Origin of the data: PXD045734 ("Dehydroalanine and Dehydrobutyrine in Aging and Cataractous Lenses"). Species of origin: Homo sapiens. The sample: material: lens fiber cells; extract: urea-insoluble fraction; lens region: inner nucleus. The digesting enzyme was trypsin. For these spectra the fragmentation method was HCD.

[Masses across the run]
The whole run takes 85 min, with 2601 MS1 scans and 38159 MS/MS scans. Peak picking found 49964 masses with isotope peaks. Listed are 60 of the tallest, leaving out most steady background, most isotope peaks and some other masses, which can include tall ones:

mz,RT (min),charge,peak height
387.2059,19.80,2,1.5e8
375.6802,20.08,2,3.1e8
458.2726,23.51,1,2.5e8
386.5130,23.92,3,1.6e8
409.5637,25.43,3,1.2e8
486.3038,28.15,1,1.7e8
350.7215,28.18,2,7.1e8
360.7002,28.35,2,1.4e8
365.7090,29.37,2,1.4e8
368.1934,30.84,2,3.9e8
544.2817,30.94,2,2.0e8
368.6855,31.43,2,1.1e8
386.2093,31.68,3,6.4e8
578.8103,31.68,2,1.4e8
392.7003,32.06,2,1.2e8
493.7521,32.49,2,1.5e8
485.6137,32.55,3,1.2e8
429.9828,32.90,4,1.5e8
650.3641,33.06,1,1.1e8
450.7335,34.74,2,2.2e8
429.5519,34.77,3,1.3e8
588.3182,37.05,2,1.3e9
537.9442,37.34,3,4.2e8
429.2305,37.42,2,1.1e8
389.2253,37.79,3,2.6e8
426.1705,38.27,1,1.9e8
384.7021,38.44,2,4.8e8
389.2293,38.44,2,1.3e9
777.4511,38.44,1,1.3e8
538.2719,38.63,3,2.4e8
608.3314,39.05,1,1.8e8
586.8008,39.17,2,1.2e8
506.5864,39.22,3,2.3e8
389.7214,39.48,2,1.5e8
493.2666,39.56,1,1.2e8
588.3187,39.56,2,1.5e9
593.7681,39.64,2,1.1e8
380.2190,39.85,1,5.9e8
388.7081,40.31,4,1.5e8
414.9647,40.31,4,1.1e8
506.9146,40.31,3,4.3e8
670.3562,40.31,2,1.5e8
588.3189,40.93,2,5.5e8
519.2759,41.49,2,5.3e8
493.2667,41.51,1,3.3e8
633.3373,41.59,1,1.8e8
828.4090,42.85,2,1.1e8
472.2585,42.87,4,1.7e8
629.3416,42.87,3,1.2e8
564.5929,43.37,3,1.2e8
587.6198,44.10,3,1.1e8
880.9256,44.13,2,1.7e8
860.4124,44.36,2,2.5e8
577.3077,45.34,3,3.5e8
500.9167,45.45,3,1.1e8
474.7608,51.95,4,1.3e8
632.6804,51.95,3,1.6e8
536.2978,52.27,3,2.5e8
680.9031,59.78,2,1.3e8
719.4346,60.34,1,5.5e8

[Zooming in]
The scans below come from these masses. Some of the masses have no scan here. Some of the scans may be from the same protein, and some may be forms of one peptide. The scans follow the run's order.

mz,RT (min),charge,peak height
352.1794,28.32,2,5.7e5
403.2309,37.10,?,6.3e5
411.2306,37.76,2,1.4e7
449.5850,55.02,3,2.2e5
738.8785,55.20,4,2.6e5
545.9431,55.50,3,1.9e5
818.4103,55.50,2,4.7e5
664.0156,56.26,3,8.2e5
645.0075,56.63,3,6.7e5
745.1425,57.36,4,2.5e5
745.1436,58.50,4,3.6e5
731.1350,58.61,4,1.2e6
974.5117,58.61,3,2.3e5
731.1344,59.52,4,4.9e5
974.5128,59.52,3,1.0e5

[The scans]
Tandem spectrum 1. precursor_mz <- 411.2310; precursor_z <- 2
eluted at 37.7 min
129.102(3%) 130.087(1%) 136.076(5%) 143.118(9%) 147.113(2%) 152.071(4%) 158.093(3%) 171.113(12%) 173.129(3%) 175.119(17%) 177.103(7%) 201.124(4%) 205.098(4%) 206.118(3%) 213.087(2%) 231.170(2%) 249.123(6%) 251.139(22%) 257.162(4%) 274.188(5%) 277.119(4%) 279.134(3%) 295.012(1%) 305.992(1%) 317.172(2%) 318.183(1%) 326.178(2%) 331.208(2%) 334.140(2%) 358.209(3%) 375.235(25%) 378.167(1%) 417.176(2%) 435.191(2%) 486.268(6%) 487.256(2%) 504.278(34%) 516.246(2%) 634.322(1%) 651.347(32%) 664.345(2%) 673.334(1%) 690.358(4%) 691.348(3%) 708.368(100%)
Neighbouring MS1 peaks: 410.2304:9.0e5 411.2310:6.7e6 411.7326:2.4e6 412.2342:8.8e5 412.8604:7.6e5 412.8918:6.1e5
Ions assigned:
| m/z | ion |
|---|---|
| 708.368 | y6 |
| 504.278 | y4 |
| 651.347 | y5 |
| 375.235 | y3 |
| 175.119 | y1 |
| 171.113 | b2 |
| 143.118 | a2 |
| 177.103 | GF-CO internal |
| 249.123 | FE-CO internal |
| 486.268 | y4-H2O |
| 274.188 | y2 |
| 277.119 | FE internal |
| 257.162 | y2-NH3 |
| 205.098 | GF internal |
| 201.124 | TV internal |
| 690.358 | y6-H2O |
| 358.209 | y3-NH3 |
| 158.093 | y1-NH3 |
| 173.129 | TV-CO internal |
| 691.348 | y6-NH3 |
| 326.178 | y5++ |
| 435.191 | GFET internal |
| 487.256 | y4-NH3 |
| 334.140 | GFE internal |
| 317.172 | y5-H2O++ |
| 634.322 | y5-NH3 |
| 378.167 | FET internal |
| 318.183 | b3 |
Putative peptide: LGFETVR
Conf.: very high, 99%
Close rivals: none

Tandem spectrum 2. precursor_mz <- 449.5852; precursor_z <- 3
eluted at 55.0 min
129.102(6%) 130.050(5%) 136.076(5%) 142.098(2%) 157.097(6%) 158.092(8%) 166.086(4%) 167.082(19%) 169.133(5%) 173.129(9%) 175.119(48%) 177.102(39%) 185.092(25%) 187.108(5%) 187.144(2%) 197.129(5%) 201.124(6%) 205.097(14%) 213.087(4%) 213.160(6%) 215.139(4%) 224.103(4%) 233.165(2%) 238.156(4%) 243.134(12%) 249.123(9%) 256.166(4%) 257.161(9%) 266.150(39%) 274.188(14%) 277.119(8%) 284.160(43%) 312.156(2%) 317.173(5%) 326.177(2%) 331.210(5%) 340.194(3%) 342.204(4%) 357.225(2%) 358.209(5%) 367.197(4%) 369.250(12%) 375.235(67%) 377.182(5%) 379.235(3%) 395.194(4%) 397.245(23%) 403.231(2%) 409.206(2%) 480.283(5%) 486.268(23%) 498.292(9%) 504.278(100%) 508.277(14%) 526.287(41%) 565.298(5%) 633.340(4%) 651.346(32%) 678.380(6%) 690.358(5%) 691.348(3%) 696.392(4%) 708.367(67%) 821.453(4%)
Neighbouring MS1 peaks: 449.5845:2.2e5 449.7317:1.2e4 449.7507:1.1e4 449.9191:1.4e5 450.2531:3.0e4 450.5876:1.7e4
Against scan 1, this peptide measures about 525.29 Da heavier. The peaks in common include that scan's y1, y2, y3, y4, y5, y5++ and y6. Shifted by that mass: that scan's b2 to 696.392 (b7 here).
Ions assigned:
| m/z | ion |
|---|---|
| 504.278 | y4 |
| 708.367 | y6 |
| 375.235 | y3 |
| 175.119 | y1 |
| 284.160 | b3 |
| 526.287 | b5 |
| 177.102 | GF-CO internal |
| 266.150 | b3-H2O |
| 651.346 | y5 |
| 185.092 | b2 |
| 397.245 | b4 |
| 486.268 | y4-H2O |
| 167.082 | b2-H2O |
| 508.277 | b5-H2O |
| 274.188 | y2 |
| 205.097 | GF internal |
| 369.250 | a4 |
| 243.134 | LE internal |
| 498.292 | a5 |
| 249.123 | FE-CO internal |
| 173.129 | TV-CO internal |
| 257.161 | y2-NH3 |
| 158.092 | y1-NH3 |
| 277.119 | FE internal |
| 201.124 | TV internal |
| 213.160 | VL internal |
| 678.380 | b7-H2O |
| 157.097 | a2 |
| 690.358 | y6-H2O |
| 358.209 | y3-NH3 |
| 187.108 | SV internal |
| 317.173 | y5-H2O++ |
| 821.453 | y7 |
| 342.204 | VLE internal |
| 256.166 | a3 |
| 215.139 | LE-CO internal |
| 633.340 | y5-H2O |
| 696.392 | b7 |
| 379.235 | b4-H2O |
| 357.225 | y3-H2O |
| 326.177 | y5++ |
Putative peptide: PSVLELGFETVR
Conf.: very high, 99%
Close rivals: none

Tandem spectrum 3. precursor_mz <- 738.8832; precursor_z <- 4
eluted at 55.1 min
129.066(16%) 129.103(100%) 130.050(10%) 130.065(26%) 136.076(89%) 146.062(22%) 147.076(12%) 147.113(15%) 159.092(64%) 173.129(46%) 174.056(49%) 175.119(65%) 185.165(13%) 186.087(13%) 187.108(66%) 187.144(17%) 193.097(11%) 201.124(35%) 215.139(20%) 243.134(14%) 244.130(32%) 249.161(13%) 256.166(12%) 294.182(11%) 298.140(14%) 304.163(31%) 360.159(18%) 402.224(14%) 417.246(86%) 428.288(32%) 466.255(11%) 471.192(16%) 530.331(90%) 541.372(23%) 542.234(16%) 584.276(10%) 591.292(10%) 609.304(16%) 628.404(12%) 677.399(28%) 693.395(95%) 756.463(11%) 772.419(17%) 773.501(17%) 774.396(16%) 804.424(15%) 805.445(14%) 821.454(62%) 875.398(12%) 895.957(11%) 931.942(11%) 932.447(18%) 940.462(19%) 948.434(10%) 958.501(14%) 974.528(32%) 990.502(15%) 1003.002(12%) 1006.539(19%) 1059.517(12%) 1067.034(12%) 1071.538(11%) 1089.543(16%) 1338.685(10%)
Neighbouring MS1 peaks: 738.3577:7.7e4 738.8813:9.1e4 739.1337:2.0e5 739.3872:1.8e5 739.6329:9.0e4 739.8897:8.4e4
Ions assigned:
| m/z | ion |
|---|---|
| 693.395 | y5 |
| 530.331 | y4 |
| 136.076 | imm(Y) |
| 417.246 | y3 |
| 175.119 | y1 |
| 159.092 | imm(W) |
| 821.454 | y6 |
| 173.129 | a2 |
| 201.124 | b2 |
| 428.288 | b4 |
| 974.528 | b9 |
| 304.163 | y2 |
| 541.372 | b5 |
| 215.139 | LE-CO internal |
| 940.462 | y16++ |
| 1006.539 | y8 |
| 932.447 | y16-NH3++ isotope |
| 129.066 | GA internal |
| 804.424 | y6-NH3 |
| 243.134 | LE internal |
| 402.224 | y6-H2O++ |
| 186.087 | QG internal |
| 628.404 | b6 |
| 756.463 | b8 |
| 931.942 | y16-NH3++ |
| 466.255 | y7-H2O++ |
| 1338.685 | y11 |
Putative peptide: SLKVLSGAW(+31.99)VGFEHAGFQGQQYILER
Conf.: high, 90%
Close rivals: none

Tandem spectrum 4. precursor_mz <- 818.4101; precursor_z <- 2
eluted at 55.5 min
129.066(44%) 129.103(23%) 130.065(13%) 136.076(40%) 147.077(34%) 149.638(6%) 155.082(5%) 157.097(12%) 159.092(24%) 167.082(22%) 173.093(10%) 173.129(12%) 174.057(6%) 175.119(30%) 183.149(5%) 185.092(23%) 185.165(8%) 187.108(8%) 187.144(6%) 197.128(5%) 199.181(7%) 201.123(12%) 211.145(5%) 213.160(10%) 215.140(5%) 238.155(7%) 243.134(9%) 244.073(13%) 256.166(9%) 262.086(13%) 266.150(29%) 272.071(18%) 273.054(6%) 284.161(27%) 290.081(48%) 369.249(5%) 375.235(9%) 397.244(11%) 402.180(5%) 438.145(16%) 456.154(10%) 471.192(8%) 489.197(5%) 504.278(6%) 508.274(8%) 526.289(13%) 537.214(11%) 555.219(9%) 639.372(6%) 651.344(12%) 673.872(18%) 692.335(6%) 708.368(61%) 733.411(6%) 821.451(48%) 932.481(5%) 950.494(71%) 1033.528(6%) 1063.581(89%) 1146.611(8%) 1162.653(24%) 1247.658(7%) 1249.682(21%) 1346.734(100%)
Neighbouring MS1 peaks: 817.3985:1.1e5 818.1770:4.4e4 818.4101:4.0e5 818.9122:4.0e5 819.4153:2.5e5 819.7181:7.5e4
Against scan 2, the neutral mass is about 289.07 Da heavier. Shared peaks include that scan's y1, y3, y4, y5, y6 and y7.
Ions assigned:
| m/z | ion |
|---|---|
| 1346.734 | y12 |
| 1063.581 | y9 |
| 950.494 | y8 |
| 708.368 | y6 |
| 290.081 | b2 |
| 821.451 | y7 |
| 175.119 | y1 |
| 266.150 | PSV-H2O internal |
| 284.161 | PSV internal |
| 1162.653 | y10 |
| 185.092 | PS internal |
| 167.082 | PS-H2O internal |
| 1249.682 | y11 |
| 272.071 | b2-H2O |
| 673.872 | y12++ |
| 526.289 | PSVLE internal |
| 262.086 | a2 |
| 157.097 | PS-CO internal |
| 173.129 | TV-CO internal |
| 651.344 | y5 |
| 201.123 | TV internal |
| 397.244 | PSVL internal |
| 213.160 | VL internal |
| 456.154 | b4-H2O |
| 555.219 | b5-H2O |
| 243.134 | LE internal |
| 375.235 | y3 |
| 185.165 | VL-CO internal |
| 187.108 | SV internal |
| 504.278 | y4 |
| 639.372 | PSVLEL internal |
| 932.481 | y8-H2O |
| 215.140 | LE-CO internal |
Putative peptide: EC(+57.02)PSVLELGFETVR
Conf.: very high, 99%
Close rivals: none

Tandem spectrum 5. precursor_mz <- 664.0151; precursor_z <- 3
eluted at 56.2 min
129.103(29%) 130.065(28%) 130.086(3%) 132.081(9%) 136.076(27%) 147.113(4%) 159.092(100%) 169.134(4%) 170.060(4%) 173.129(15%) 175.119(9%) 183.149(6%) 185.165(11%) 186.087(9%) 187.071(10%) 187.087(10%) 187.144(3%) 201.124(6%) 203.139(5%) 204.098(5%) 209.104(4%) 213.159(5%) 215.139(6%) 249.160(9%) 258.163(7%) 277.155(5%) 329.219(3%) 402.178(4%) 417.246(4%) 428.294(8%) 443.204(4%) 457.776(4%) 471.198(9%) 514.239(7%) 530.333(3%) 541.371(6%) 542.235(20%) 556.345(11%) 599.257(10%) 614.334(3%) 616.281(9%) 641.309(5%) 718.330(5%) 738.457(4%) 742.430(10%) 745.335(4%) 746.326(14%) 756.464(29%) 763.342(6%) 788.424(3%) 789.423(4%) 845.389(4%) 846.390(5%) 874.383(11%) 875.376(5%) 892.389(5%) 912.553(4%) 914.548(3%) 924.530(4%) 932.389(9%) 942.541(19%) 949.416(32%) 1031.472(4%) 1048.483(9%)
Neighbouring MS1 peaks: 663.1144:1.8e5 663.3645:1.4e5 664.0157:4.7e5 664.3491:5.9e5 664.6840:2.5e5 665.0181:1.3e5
Compared with scan 3, the neutral mass is about 962.48 Da lighter. The peaks in common include scan 3's b2, b5 and b8.
Ions assigned:
| m/z | ion |
|---|---|
| 159.092 | imm(W) |
| 949.416 | y9 |
| 756.464 | b8 |
| 942.541 | b9 |
| 173.129 | a2 |
| 185.165 | VL-CO internal |
| 874.383 | y8-H2O |
| 599.257 | y6-NH3 |
| 187.071 | y2-NH3 |
| 1048.483 | y10 |
| 932.389 | y9-NH3 |
| 186.087 | y2-H2O |
| 616.281 | y6 |
| 471.198 | GFEH internal |
| 201.124 | b2 |
| 541.371 | b5 |
| 204.098 | y2 |
| 213.159 | VL internal |
| 892.389 | y8 |
| 875.376 | y8-NH3 |
| 738.457 | b8-H2O |
| 924.530 | b9-H2O |
| 745.335 | y7 |
| 1031.472 | y10-NH3 |
| 209.104 | HA internal |
| 402.178 | SGAW internal |
| 914.548 | a9 |
| 329.219 | b3 |
Putative peptide: SLKVLSGAWVGFEHAGFQG
Conf.: very high, 99%
Close rivals: none

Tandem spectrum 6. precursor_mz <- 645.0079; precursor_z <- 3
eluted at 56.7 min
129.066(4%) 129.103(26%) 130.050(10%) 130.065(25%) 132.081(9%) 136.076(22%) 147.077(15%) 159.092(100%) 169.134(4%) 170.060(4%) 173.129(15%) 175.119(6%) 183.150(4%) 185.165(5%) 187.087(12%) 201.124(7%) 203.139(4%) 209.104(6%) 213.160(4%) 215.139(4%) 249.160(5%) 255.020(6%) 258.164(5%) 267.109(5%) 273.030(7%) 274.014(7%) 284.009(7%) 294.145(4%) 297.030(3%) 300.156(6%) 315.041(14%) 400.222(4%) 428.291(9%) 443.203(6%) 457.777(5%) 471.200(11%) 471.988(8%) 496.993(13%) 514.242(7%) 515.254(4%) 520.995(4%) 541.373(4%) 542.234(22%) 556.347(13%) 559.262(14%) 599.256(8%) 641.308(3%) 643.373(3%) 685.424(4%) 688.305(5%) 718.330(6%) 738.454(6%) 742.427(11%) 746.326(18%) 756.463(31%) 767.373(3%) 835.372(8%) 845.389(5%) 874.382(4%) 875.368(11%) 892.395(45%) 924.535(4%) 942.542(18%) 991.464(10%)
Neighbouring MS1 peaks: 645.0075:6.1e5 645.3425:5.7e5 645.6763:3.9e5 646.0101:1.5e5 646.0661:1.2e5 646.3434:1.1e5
Relative to scan 5, this peptide measures about 57.02 Da lighter. Shared peaks include that scan's b2, b5, b8 and b9. Shifted by that mass: that scan's y2 to 147.077 (y1 here), y6 to 559.262 (y5 here), y7 to 688.305 (y6 here), y8 to 835.372 (y7 here), y9 to 892.395 (y8 here).
Ions assigned:
| m/z | ion |
|---|---|
| 159.092 | imm(W) |
| 892.395 | y8 |
| 756.463 | b8 |
| 542.234 | y5-NH3 |
| 942.542 | b9 |
| 147.077 | y1 |
| 173.129 | a2 |
| 559.262 | y5 |
| 471.200 | GFEH internal |
| 875.368 | y8-NH3 |
| 130.050 | y1-NH3 |
| 991.464 | y9 |
| 428.291 | b4 |
| 835.372 | y7 |
| 201.124 | b2 |
| 209.104 | HA internal |
| 738.454 | b8-H2O |
| 267.109 | EH internal |
| 688.305 | y6 |
| 185.165 | VL-CO internal |
| 129.066 | y1-H2O |
| 541.373 | b5 |
| 874.382 | y8-H2O |
| 685.424 | b7 |
| 294.145 | y2 |
| 213.160 | VL internal |
| 924.535 | b9-H2O |
Putative peptide: SLKVLSGAWVGFEHAGFQ
Conf.: very high, 99%
Close rivals: none

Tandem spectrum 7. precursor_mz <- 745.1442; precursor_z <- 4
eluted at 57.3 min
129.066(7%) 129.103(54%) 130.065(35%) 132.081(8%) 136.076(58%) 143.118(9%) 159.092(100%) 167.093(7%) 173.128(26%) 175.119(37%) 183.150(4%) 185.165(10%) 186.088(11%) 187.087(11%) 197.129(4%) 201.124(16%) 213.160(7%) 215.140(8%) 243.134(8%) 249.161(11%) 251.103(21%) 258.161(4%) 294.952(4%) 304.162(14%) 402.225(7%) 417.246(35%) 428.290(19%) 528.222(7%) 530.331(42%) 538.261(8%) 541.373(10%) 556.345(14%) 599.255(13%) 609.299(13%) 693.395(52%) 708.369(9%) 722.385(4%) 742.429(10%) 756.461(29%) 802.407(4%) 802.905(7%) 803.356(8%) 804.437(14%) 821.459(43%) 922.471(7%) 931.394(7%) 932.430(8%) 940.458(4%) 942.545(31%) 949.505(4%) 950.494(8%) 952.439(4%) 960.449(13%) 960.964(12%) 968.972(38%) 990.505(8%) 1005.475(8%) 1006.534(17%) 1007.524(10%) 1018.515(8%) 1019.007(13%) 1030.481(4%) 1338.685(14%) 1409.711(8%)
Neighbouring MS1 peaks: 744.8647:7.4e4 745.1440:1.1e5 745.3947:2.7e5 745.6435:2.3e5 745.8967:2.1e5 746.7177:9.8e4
Compared with scan 3, this peptide measures about 25.04 Da heavier. The peaks in common include scan 3's y1, y2, y3, y4, y5, y6, y8 and y11.
Ions assigned:
| m/z | ion |
|---|---|
| 159.092 | imm(W) |
| 136.076 | imm(Y) |
| 693.395 | y5 |
| 821.459 | y6 |
| 530.331 | y4 |
| 968.972 | y16++ |
| 175.119 | y1 |
| 417.246 | y3 |
| 942.545 | b9 |
| 756.461 | b8 |
| 173.128 | a2 |
| 428.290 | b4 |
| 1006.534 | y8 |
| 201.124 | b2 |
| 804.437 | y6-NH3 |
| 1338.685 | y11 |
| 304.162 | y2 |
| 960.449 | y16-NH3++ |
| 186.088 | QG internal |
| 185.165 | VL-CO internal |
| 541.373 | b5 |
| 1409.711 | y12 |
| 1018.515 | y17++ |
| 215.140 | LE-CO internal |
| 243.134 | LE internal |
| 129.066 | GA internal |
| 922.471 | b17++ |
| 528.222 | GFEH(+57.02) internal |
| 402.225 | y6-H2O++ |
| 802.905 | y13++ isotope |
| 213.160 | VL internal |
| 949.505 | y7 |
| 940.458 | y15++ |
| 802.407 | y13++ |
Putative peptide: SLKVLSGAWVGFEH(+57.02)AGFQGQQYILER
Conf.: high, 85%
Close rivals: other, very low, 15%

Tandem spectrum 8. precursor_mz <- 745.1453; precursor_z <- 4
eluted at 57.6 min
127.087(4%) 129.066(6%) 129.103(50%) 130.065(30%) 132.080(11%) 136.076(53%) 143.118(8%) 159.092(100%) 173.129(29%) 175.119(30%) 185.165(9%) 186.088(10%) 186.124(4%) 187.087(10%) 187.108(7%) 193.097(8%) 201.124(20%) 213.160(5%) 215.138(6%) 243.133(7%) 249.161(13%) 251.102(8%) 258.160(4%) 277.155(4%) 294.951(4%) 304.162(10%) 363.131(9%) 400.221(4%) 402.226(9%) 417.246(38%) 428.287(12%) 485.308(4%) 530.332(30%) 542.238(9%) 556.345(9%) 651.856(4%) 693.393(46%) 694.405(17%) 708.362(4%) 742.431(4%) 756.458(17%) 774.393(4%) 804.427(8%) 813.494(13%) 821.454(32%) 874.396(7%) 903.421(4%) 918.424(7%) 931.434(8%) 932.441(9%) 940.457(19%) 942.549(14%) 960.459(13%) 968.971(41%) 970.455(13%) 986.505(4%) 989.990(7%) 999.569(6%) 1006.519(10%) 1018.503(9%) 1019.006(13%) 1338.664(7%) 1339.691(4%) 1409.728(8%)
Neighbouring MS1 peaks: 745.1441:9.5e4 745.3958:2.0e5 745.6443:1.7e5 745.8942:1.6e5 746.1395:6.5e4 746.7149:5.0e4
Same precursor as scan 7 and at about the same time. Shared peaks include that scan's y3, y4, y5, y6, y12, y15++, y16++ and y17++.
Ions assigned:
| m/z | ion |
|---|---|
| 159.092 | imm(W) |
| 136.076 | imm(Y) |
| 693.393 | y5 |
| 968.971 | y16++ |
| 417.246 | y3 |
| 821.454 | y6 |
| 175.119 | y1 |
| 530.332 | y4 |
| 173.129 | a2 |
| 201.124 | b2 |
| 940.457 | y15++ |
| 756.458 | b8 |
| 942.549 | b9 |
| 960.459 | y16-NH3++ |
| 249.161 | YI-CO internal |
| 1019.006 | y17++ isotope |
| 428.287 | b4 |
| 304.162 | y2 |
| 186.088 | QG internal |
| 185.165 | VL-CO internal |
| 402.226 | y6-H2O++ |
| 1018.503 | y17++ |
| 542.238 | FEH(+57.02)A internal |
| 804.427 | y6-NH3 |
| 1409.728 | y12 |
| 243.133 | LE internal |
| 215.138 | LE-CO internal |
| 129.066 | GA internal |
| 213.160 | VL internal |
| 400.221 | y3-NH3 |
| 986.505 | b18++ |
| 277.155 | YI internal |
Putative peptide: SLKVLSGAWVGFEH(+57.02)AGFQGQQYILER
Conf.: low, 50%
Close rivals: SLKVLSGAWVGFE(+57.02)HAGFQGQQYILER, very low, 20%; other, very low, 30%
The doubt is over which residue is modified.

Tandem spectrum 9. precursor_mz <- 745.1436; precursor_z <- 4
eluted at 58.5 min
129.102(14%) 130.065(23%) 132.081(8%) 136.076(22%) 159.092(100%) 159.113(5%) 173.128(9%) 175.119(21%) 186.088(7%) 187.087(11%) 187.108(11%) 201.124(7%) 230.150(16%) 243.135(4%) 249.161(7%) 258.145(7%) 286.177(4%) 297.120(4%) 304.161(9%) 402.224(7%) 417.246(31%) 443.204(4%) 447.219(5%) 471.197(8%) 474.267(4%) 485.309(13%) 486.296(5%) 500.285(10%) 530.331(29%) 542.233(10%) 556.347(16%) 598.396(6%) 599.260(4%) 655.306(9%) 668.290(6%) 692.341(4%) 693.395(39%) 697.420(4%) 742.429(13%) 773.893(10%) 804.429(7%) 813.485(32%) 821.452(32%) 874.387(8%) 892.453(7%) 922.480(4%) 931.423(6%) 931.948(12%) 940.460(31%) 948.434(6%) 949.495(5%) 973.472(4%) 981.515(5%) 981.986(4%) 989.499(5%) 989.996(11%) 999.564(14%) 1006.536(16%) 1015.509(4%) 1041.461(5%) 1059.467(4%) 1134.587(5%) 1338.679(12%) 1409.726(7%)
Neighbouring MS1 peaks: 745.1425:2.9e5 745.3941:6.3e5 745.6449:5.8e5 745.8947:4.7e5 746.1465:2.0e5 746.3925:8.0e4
Same precursor as scan 7. A modification may sit on another residue here, which would move the fragments between the two sites. Recurring here: that scan's y2, y3, y4, y5, y6, y8, y11 and y12.
Ions assigned:
| m/z | ion |
|---|---|
| 159.092 | imm(W) |
| 693.395 | y5 |
| 821.452 | y6 |
| 813.485 | b8 |
| 417.246 | y3 |
| 940.460 | y16++ |
| 530.331 | y4 |
| 136.076 | imm(Y) |
| 175.119 | y1 |
| 230.150 | a2 |
| 1006.536 | y8 |
| 999.564 | b9 |
| 485.309 | b4 |
| 931.948 | y16-NH3++ |
| 1338.679 | y11 |
| 989.996 | y17++ |
| 500.285 | b9++ |
| 773.893 | y13++ |
| 304.161 | y2 |
| 173.128 | LS-CO internal |
| 471.197 | GFEH internal |
| 186.088 | QG internal |
| 1409.726 | y12 |
| 258.145 | b2 |
| 804.429 | y6-NH3 |
| 402.224 | y6-H2O++ |
| 201.124 | LS internal |
| 598.396 | b5 |
| 1134.587 | y9 |
| 989.499 | y8-NH3 |
| 243.135 | LE internal |
| 922.480 | b17++ |
Putative peptide: (+57.02)-SLKVLSGAWVGFEHAGFQGQQYILER
Conf.: low, 50%
Close rivals: SLK(+57.02)VLSGAWVGFEHAGFQGQQYILER, very low, 20%; other, very low, 30%
The doubt is over which residue is modified.

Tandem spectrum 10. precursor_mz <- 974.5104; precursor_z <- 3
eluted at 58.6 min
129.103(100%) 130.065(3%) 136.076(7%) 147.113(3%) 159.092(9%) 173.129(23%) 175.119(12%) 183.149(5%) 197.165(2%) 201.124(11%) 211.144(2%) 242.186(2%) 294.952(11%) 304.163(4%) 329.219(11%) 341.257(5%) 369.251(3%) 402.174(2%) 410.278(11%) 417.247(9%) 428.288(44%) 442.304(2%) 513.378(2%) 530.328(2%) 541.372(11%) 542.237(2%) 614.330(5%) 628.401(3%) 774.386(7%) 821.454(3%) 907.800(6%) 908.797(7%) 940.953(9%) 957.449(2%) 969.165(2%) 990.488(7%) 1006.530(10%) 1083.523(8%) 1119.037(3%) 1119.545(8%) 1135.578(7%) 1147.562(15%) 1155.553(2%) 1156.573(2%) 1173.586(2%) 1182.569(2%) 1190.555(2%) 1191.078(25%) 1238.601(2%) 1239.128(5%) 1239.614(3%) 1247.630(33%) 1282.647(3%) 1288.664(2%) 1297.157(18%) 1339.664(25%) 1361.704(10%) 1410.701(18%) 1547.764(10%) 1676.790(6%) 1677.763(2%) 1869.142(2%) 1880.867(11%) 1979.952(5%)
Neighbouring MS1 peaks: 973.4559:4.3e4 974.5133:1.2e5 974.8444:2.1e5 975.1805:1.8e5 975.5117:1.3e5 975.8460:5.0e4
Relative to scan 7, the neutral mass is about 56.04 Da lighter. Shared peaks include scan 7's b4, b5, y1, y2, y3, y4, y6 and y8. Moved by the same mass, divided by the ion's charge: that scan's y11 to 1282.647 (y10 here), y13++ to 774.386, y16++ to 940.953, y17++ to 990.488.
Ions assigned:
| m/z | ion |
|---|---|
| 428.288 | b4 |
| 1247.630 | y22++ |
| 1191.078 | y21++ |
| 1339.664 | y11 |
| 173.129 | a2 |
| 1297.157 | y23++ |
| 1410.701 | y12 |
| 1147.562 | y20++ |
| 175.119 | y1 |
| 541.372 | b5 |
| 201.124 | b2 |
| 329.219 | b3 |
| 410.278 | b4-H2O |
| 1880.867 | y16 |
| 1006.530 | y8 |
| 1547.764 | y13 |
| 940.953 | y16++ |
| 159.092 | imm(W) |
| 417.247 | y3 |
| 1083.523 | y18++ |
| 1135.578 | y9 |
| 136.076 | imm(Y) |
| 990.488 | y17++ |
| 774.386 | y13++ |
| 907.800 | y24+++ |
| 1676.790 | y14 |
| 341.257 | LKV internal |
| 1979.952 | y17 |
| 304.163 | y2 |
| 1119.037 | y19++ |
| 821.454 | y6 |
| 628.401 | b6 |
| 1282.647 | y10 |
| 530.328 | y4 |
| 242.186 | LK internal |
| 1182.569 | y21-NH3++ |
| 513.378 | a5 |
| 1238.601 | y22-H2O++ |
Putative peptide: SLKVLSGAWVGFEHAGFQ(+0.98)GQQYILER
Conf.: high, 95%
Close rivals: none

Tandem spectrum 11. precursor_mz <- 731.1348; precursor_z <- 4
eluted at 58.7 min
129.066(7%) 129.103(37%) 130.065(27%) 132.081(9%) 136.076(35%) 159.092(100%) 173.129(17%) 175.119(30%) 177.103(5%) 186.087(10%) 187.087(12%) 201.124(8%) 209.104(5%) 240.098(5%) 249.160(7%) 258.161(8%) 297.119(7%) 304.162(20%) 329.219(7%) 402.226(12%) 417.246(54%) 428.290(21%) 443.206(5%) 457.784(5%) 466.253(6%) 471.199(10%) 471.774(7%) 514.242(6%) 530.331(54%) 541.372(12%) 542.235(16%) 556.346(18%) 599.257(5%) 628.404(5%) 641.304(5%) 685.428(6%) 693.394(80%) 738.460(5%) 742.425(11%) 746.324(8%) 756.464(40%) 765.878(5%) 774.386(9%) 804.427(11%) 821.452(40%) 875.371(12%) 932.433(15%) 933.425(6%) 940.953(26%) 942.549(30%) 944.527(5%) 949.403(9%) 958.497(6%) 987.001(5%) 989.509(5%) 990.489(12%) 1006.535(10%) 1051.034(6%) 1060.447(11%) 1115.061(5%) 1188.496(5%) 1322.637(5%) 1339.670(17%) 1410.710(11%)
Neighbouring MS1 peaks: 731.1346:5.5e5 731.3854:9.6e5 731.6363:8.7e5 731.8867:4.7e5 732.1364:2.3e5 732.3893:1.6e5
Same neutral mass as scan 10, at another charge and at about the same time. Recurring here: scan 10's y4, y6, y8, y11, y12, y13++, y16++ and y17++.
Ions assigned:
| m/z | ion |
|---|---|
| 159.092 | imm(W) |
| 693.394 | y5 |
| 530.331 | y4 |
| 417.246 | y3 |
| 821.452 | y6 |
| 756.464 | b8 |
| 136.076 | imm(Y) |
| 175.119 | y1 |
| 942.549 | b9 |
| 940.953 | y16++ |
| 428.290 | b4 |
| 304.162 | y2 |
| 173.129 | a2 |
| 1339.670 | y11 |
| 932.433 | y16-NH3++ |
| 541.372 | b5 |
| 990.489 | y17++ |
| 402.226 | y6-H2O++ |
| 804.427 | y6-NH3 |
| 1410.710 | y12 |
| 186.087 | GQ internal |
| 1006.535 | y8 |
| 471.199 | GFEH internal |
| 774.386 | y13++ |
| 201.124 | b2 |
| 471.774 | b9++ |
| 329.219 | b3 |
| 129.066 | GA internal |
| 1051.034 | b20++ |
| 958.497 | b18++ |
| 466.253 | y7-H2O++ |
| 685.428 | b7 |
| 1322.637 | y11-NH3 |
| 987.001 | b19++ |
| 989.509 | y8-NH3 |
| 738.460 | b8-H2O |
| 209.104 | HA internal |
| 765.878 | y13-NH3++ |
| 628.404 | b6 |
| 1115.061 | b21++ |
Putative peptide: SLKVLSGAWVGFEHAGFQ(+0.98)GQQYILER
Conf.: high, 95%
Close rivals: none

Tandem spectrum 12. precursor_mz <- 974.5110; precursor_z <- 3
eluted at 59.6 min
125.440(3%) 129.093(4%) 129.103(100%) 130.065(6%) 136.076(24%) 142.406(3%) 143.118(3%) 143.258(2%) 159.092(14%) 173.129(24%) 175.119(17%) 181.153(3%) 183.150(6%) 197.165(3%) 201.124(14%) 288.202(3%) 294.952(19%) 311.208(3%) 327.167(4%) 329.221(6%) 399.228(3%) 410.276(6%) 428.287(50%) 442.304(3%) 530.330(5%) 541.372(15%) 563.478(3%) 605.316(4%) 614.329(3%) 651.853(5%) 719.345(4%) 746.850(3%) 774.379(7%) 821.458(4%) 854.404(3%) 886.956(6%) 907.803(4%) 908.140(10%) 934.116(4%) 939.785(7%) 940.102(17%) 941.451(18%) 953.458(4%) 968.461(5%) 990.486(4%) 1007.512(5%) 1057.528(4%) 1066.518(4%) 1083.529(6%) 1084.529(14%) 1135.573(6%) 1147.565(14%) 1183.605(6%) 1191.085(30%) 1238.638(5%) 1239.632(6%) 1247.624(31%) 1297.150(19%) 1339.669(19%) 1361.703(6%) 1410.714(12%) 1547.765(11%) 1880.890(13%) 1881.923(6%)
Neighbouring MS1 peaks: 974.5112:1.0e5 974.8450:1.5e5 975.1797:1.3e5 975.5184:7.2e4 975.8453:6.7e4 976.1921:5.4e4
The same neutral mass as scan 11, in a different charge state. A modification may sit on another residue here, which would move the fragments between the two sites. Recurring here: scan 11's b5, y1, y4, y6, y11, y12, y13++ and y17++.
Ions assigned:
| m/z | ion |
|---|---|
| 428.287 | b4 |
| 1247.624 | y22++ |
| 1191.085 | y21++ |
| 173.129 | a2 |
| 136.076 | imm(Y) |
| 1339.669 | y11 |
| 1297.150 | y23++ |
| 175.119 | y1 |
| 541.372 | b5 |
| 159.092 | imm(W) |
| 201.124 | b2 |
| 1147.565 | y20++ |
| 1880.890 | y16 |
| 1410.714 | y12 |
| 1547.765 | y13 |
| 908.140 | y24+++ isotope |
| 774.379 | y13++ |
| 410.276 | b4-H2O |
| 329.221 | b3 |
| 1135.573 | y9 |
| 1083.529 | y18++ |
| 1007.512 | y8 |
| 530.330 | y4 |
| 821.458 | y6 |
| 990.486 | y17++ |
| 907.803 | y24+++ |
| 311.208 | b3-H2O |
| 399.228 | y3-H2O |
Putative peptide: SLKVLSGAWVGFEHAGFQGQ(+0.98)QYILER
Conf.: high, 90%
Close rivals: none

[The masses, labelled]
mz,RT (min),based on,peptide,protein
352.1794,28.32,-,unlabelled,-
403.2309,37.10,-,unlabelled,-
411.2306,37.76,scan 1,LGFETVR,CRYBA4
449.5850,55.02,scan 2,PSVLELGFETVR,CRYBA4
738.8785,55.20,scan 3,SLKVLSGAW(+31.99)VGFEHAGFQGQQYILER,CRYBA4
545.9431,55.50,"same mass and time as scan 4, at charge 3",EC(+57.02)PSVLELGFETVR,CRYBA4
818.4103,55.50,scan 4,EC(+57.02)PSVLELGFETVR,CRYBA4
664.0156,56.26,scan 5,SLKVLSGAWVGFEHAGFQG,CRYBA4
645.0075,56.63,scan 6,SLKVLSGAWVGFEHAGFQ,CRYBA4
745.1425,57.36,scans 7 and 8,SLKVLSGAWVGFEH(+57.02)AGFQGQQYILER,CRYBA4
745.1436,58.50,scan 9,(+57.02)-SLKVLSGAWVGFEHAGFQGQQYILER (uncertain),"CRYBA4, if the peptide is right"
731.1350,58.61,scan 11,SLKVLSGAWVGFEHAGFQ(+0.98)GQQYILER,CRYBA4
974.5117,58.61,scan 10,SLKVLSGAWVGFEHAGFQ(+0.98)GQQYILER,CRYBA4
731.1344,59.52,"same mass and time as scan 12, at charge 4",SLKVLSGAWVGFEHAGFQGQ(+0.98)QYILER,CRYBA4
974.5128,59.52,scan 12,SLKVLSGAWVGFEHAGFQGQ(+0.98)QYILER,CRYBA4

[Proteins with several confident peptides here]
- Scans 1, 2, 3, 4, 5, 6, 7, 10, 11 and 12: 6 peptides of Beta-crystallin A4 (CRYBA4, P53673). These scans cover residues 32-71 of its 196 residues. Scans 8 and 9 may belong here too.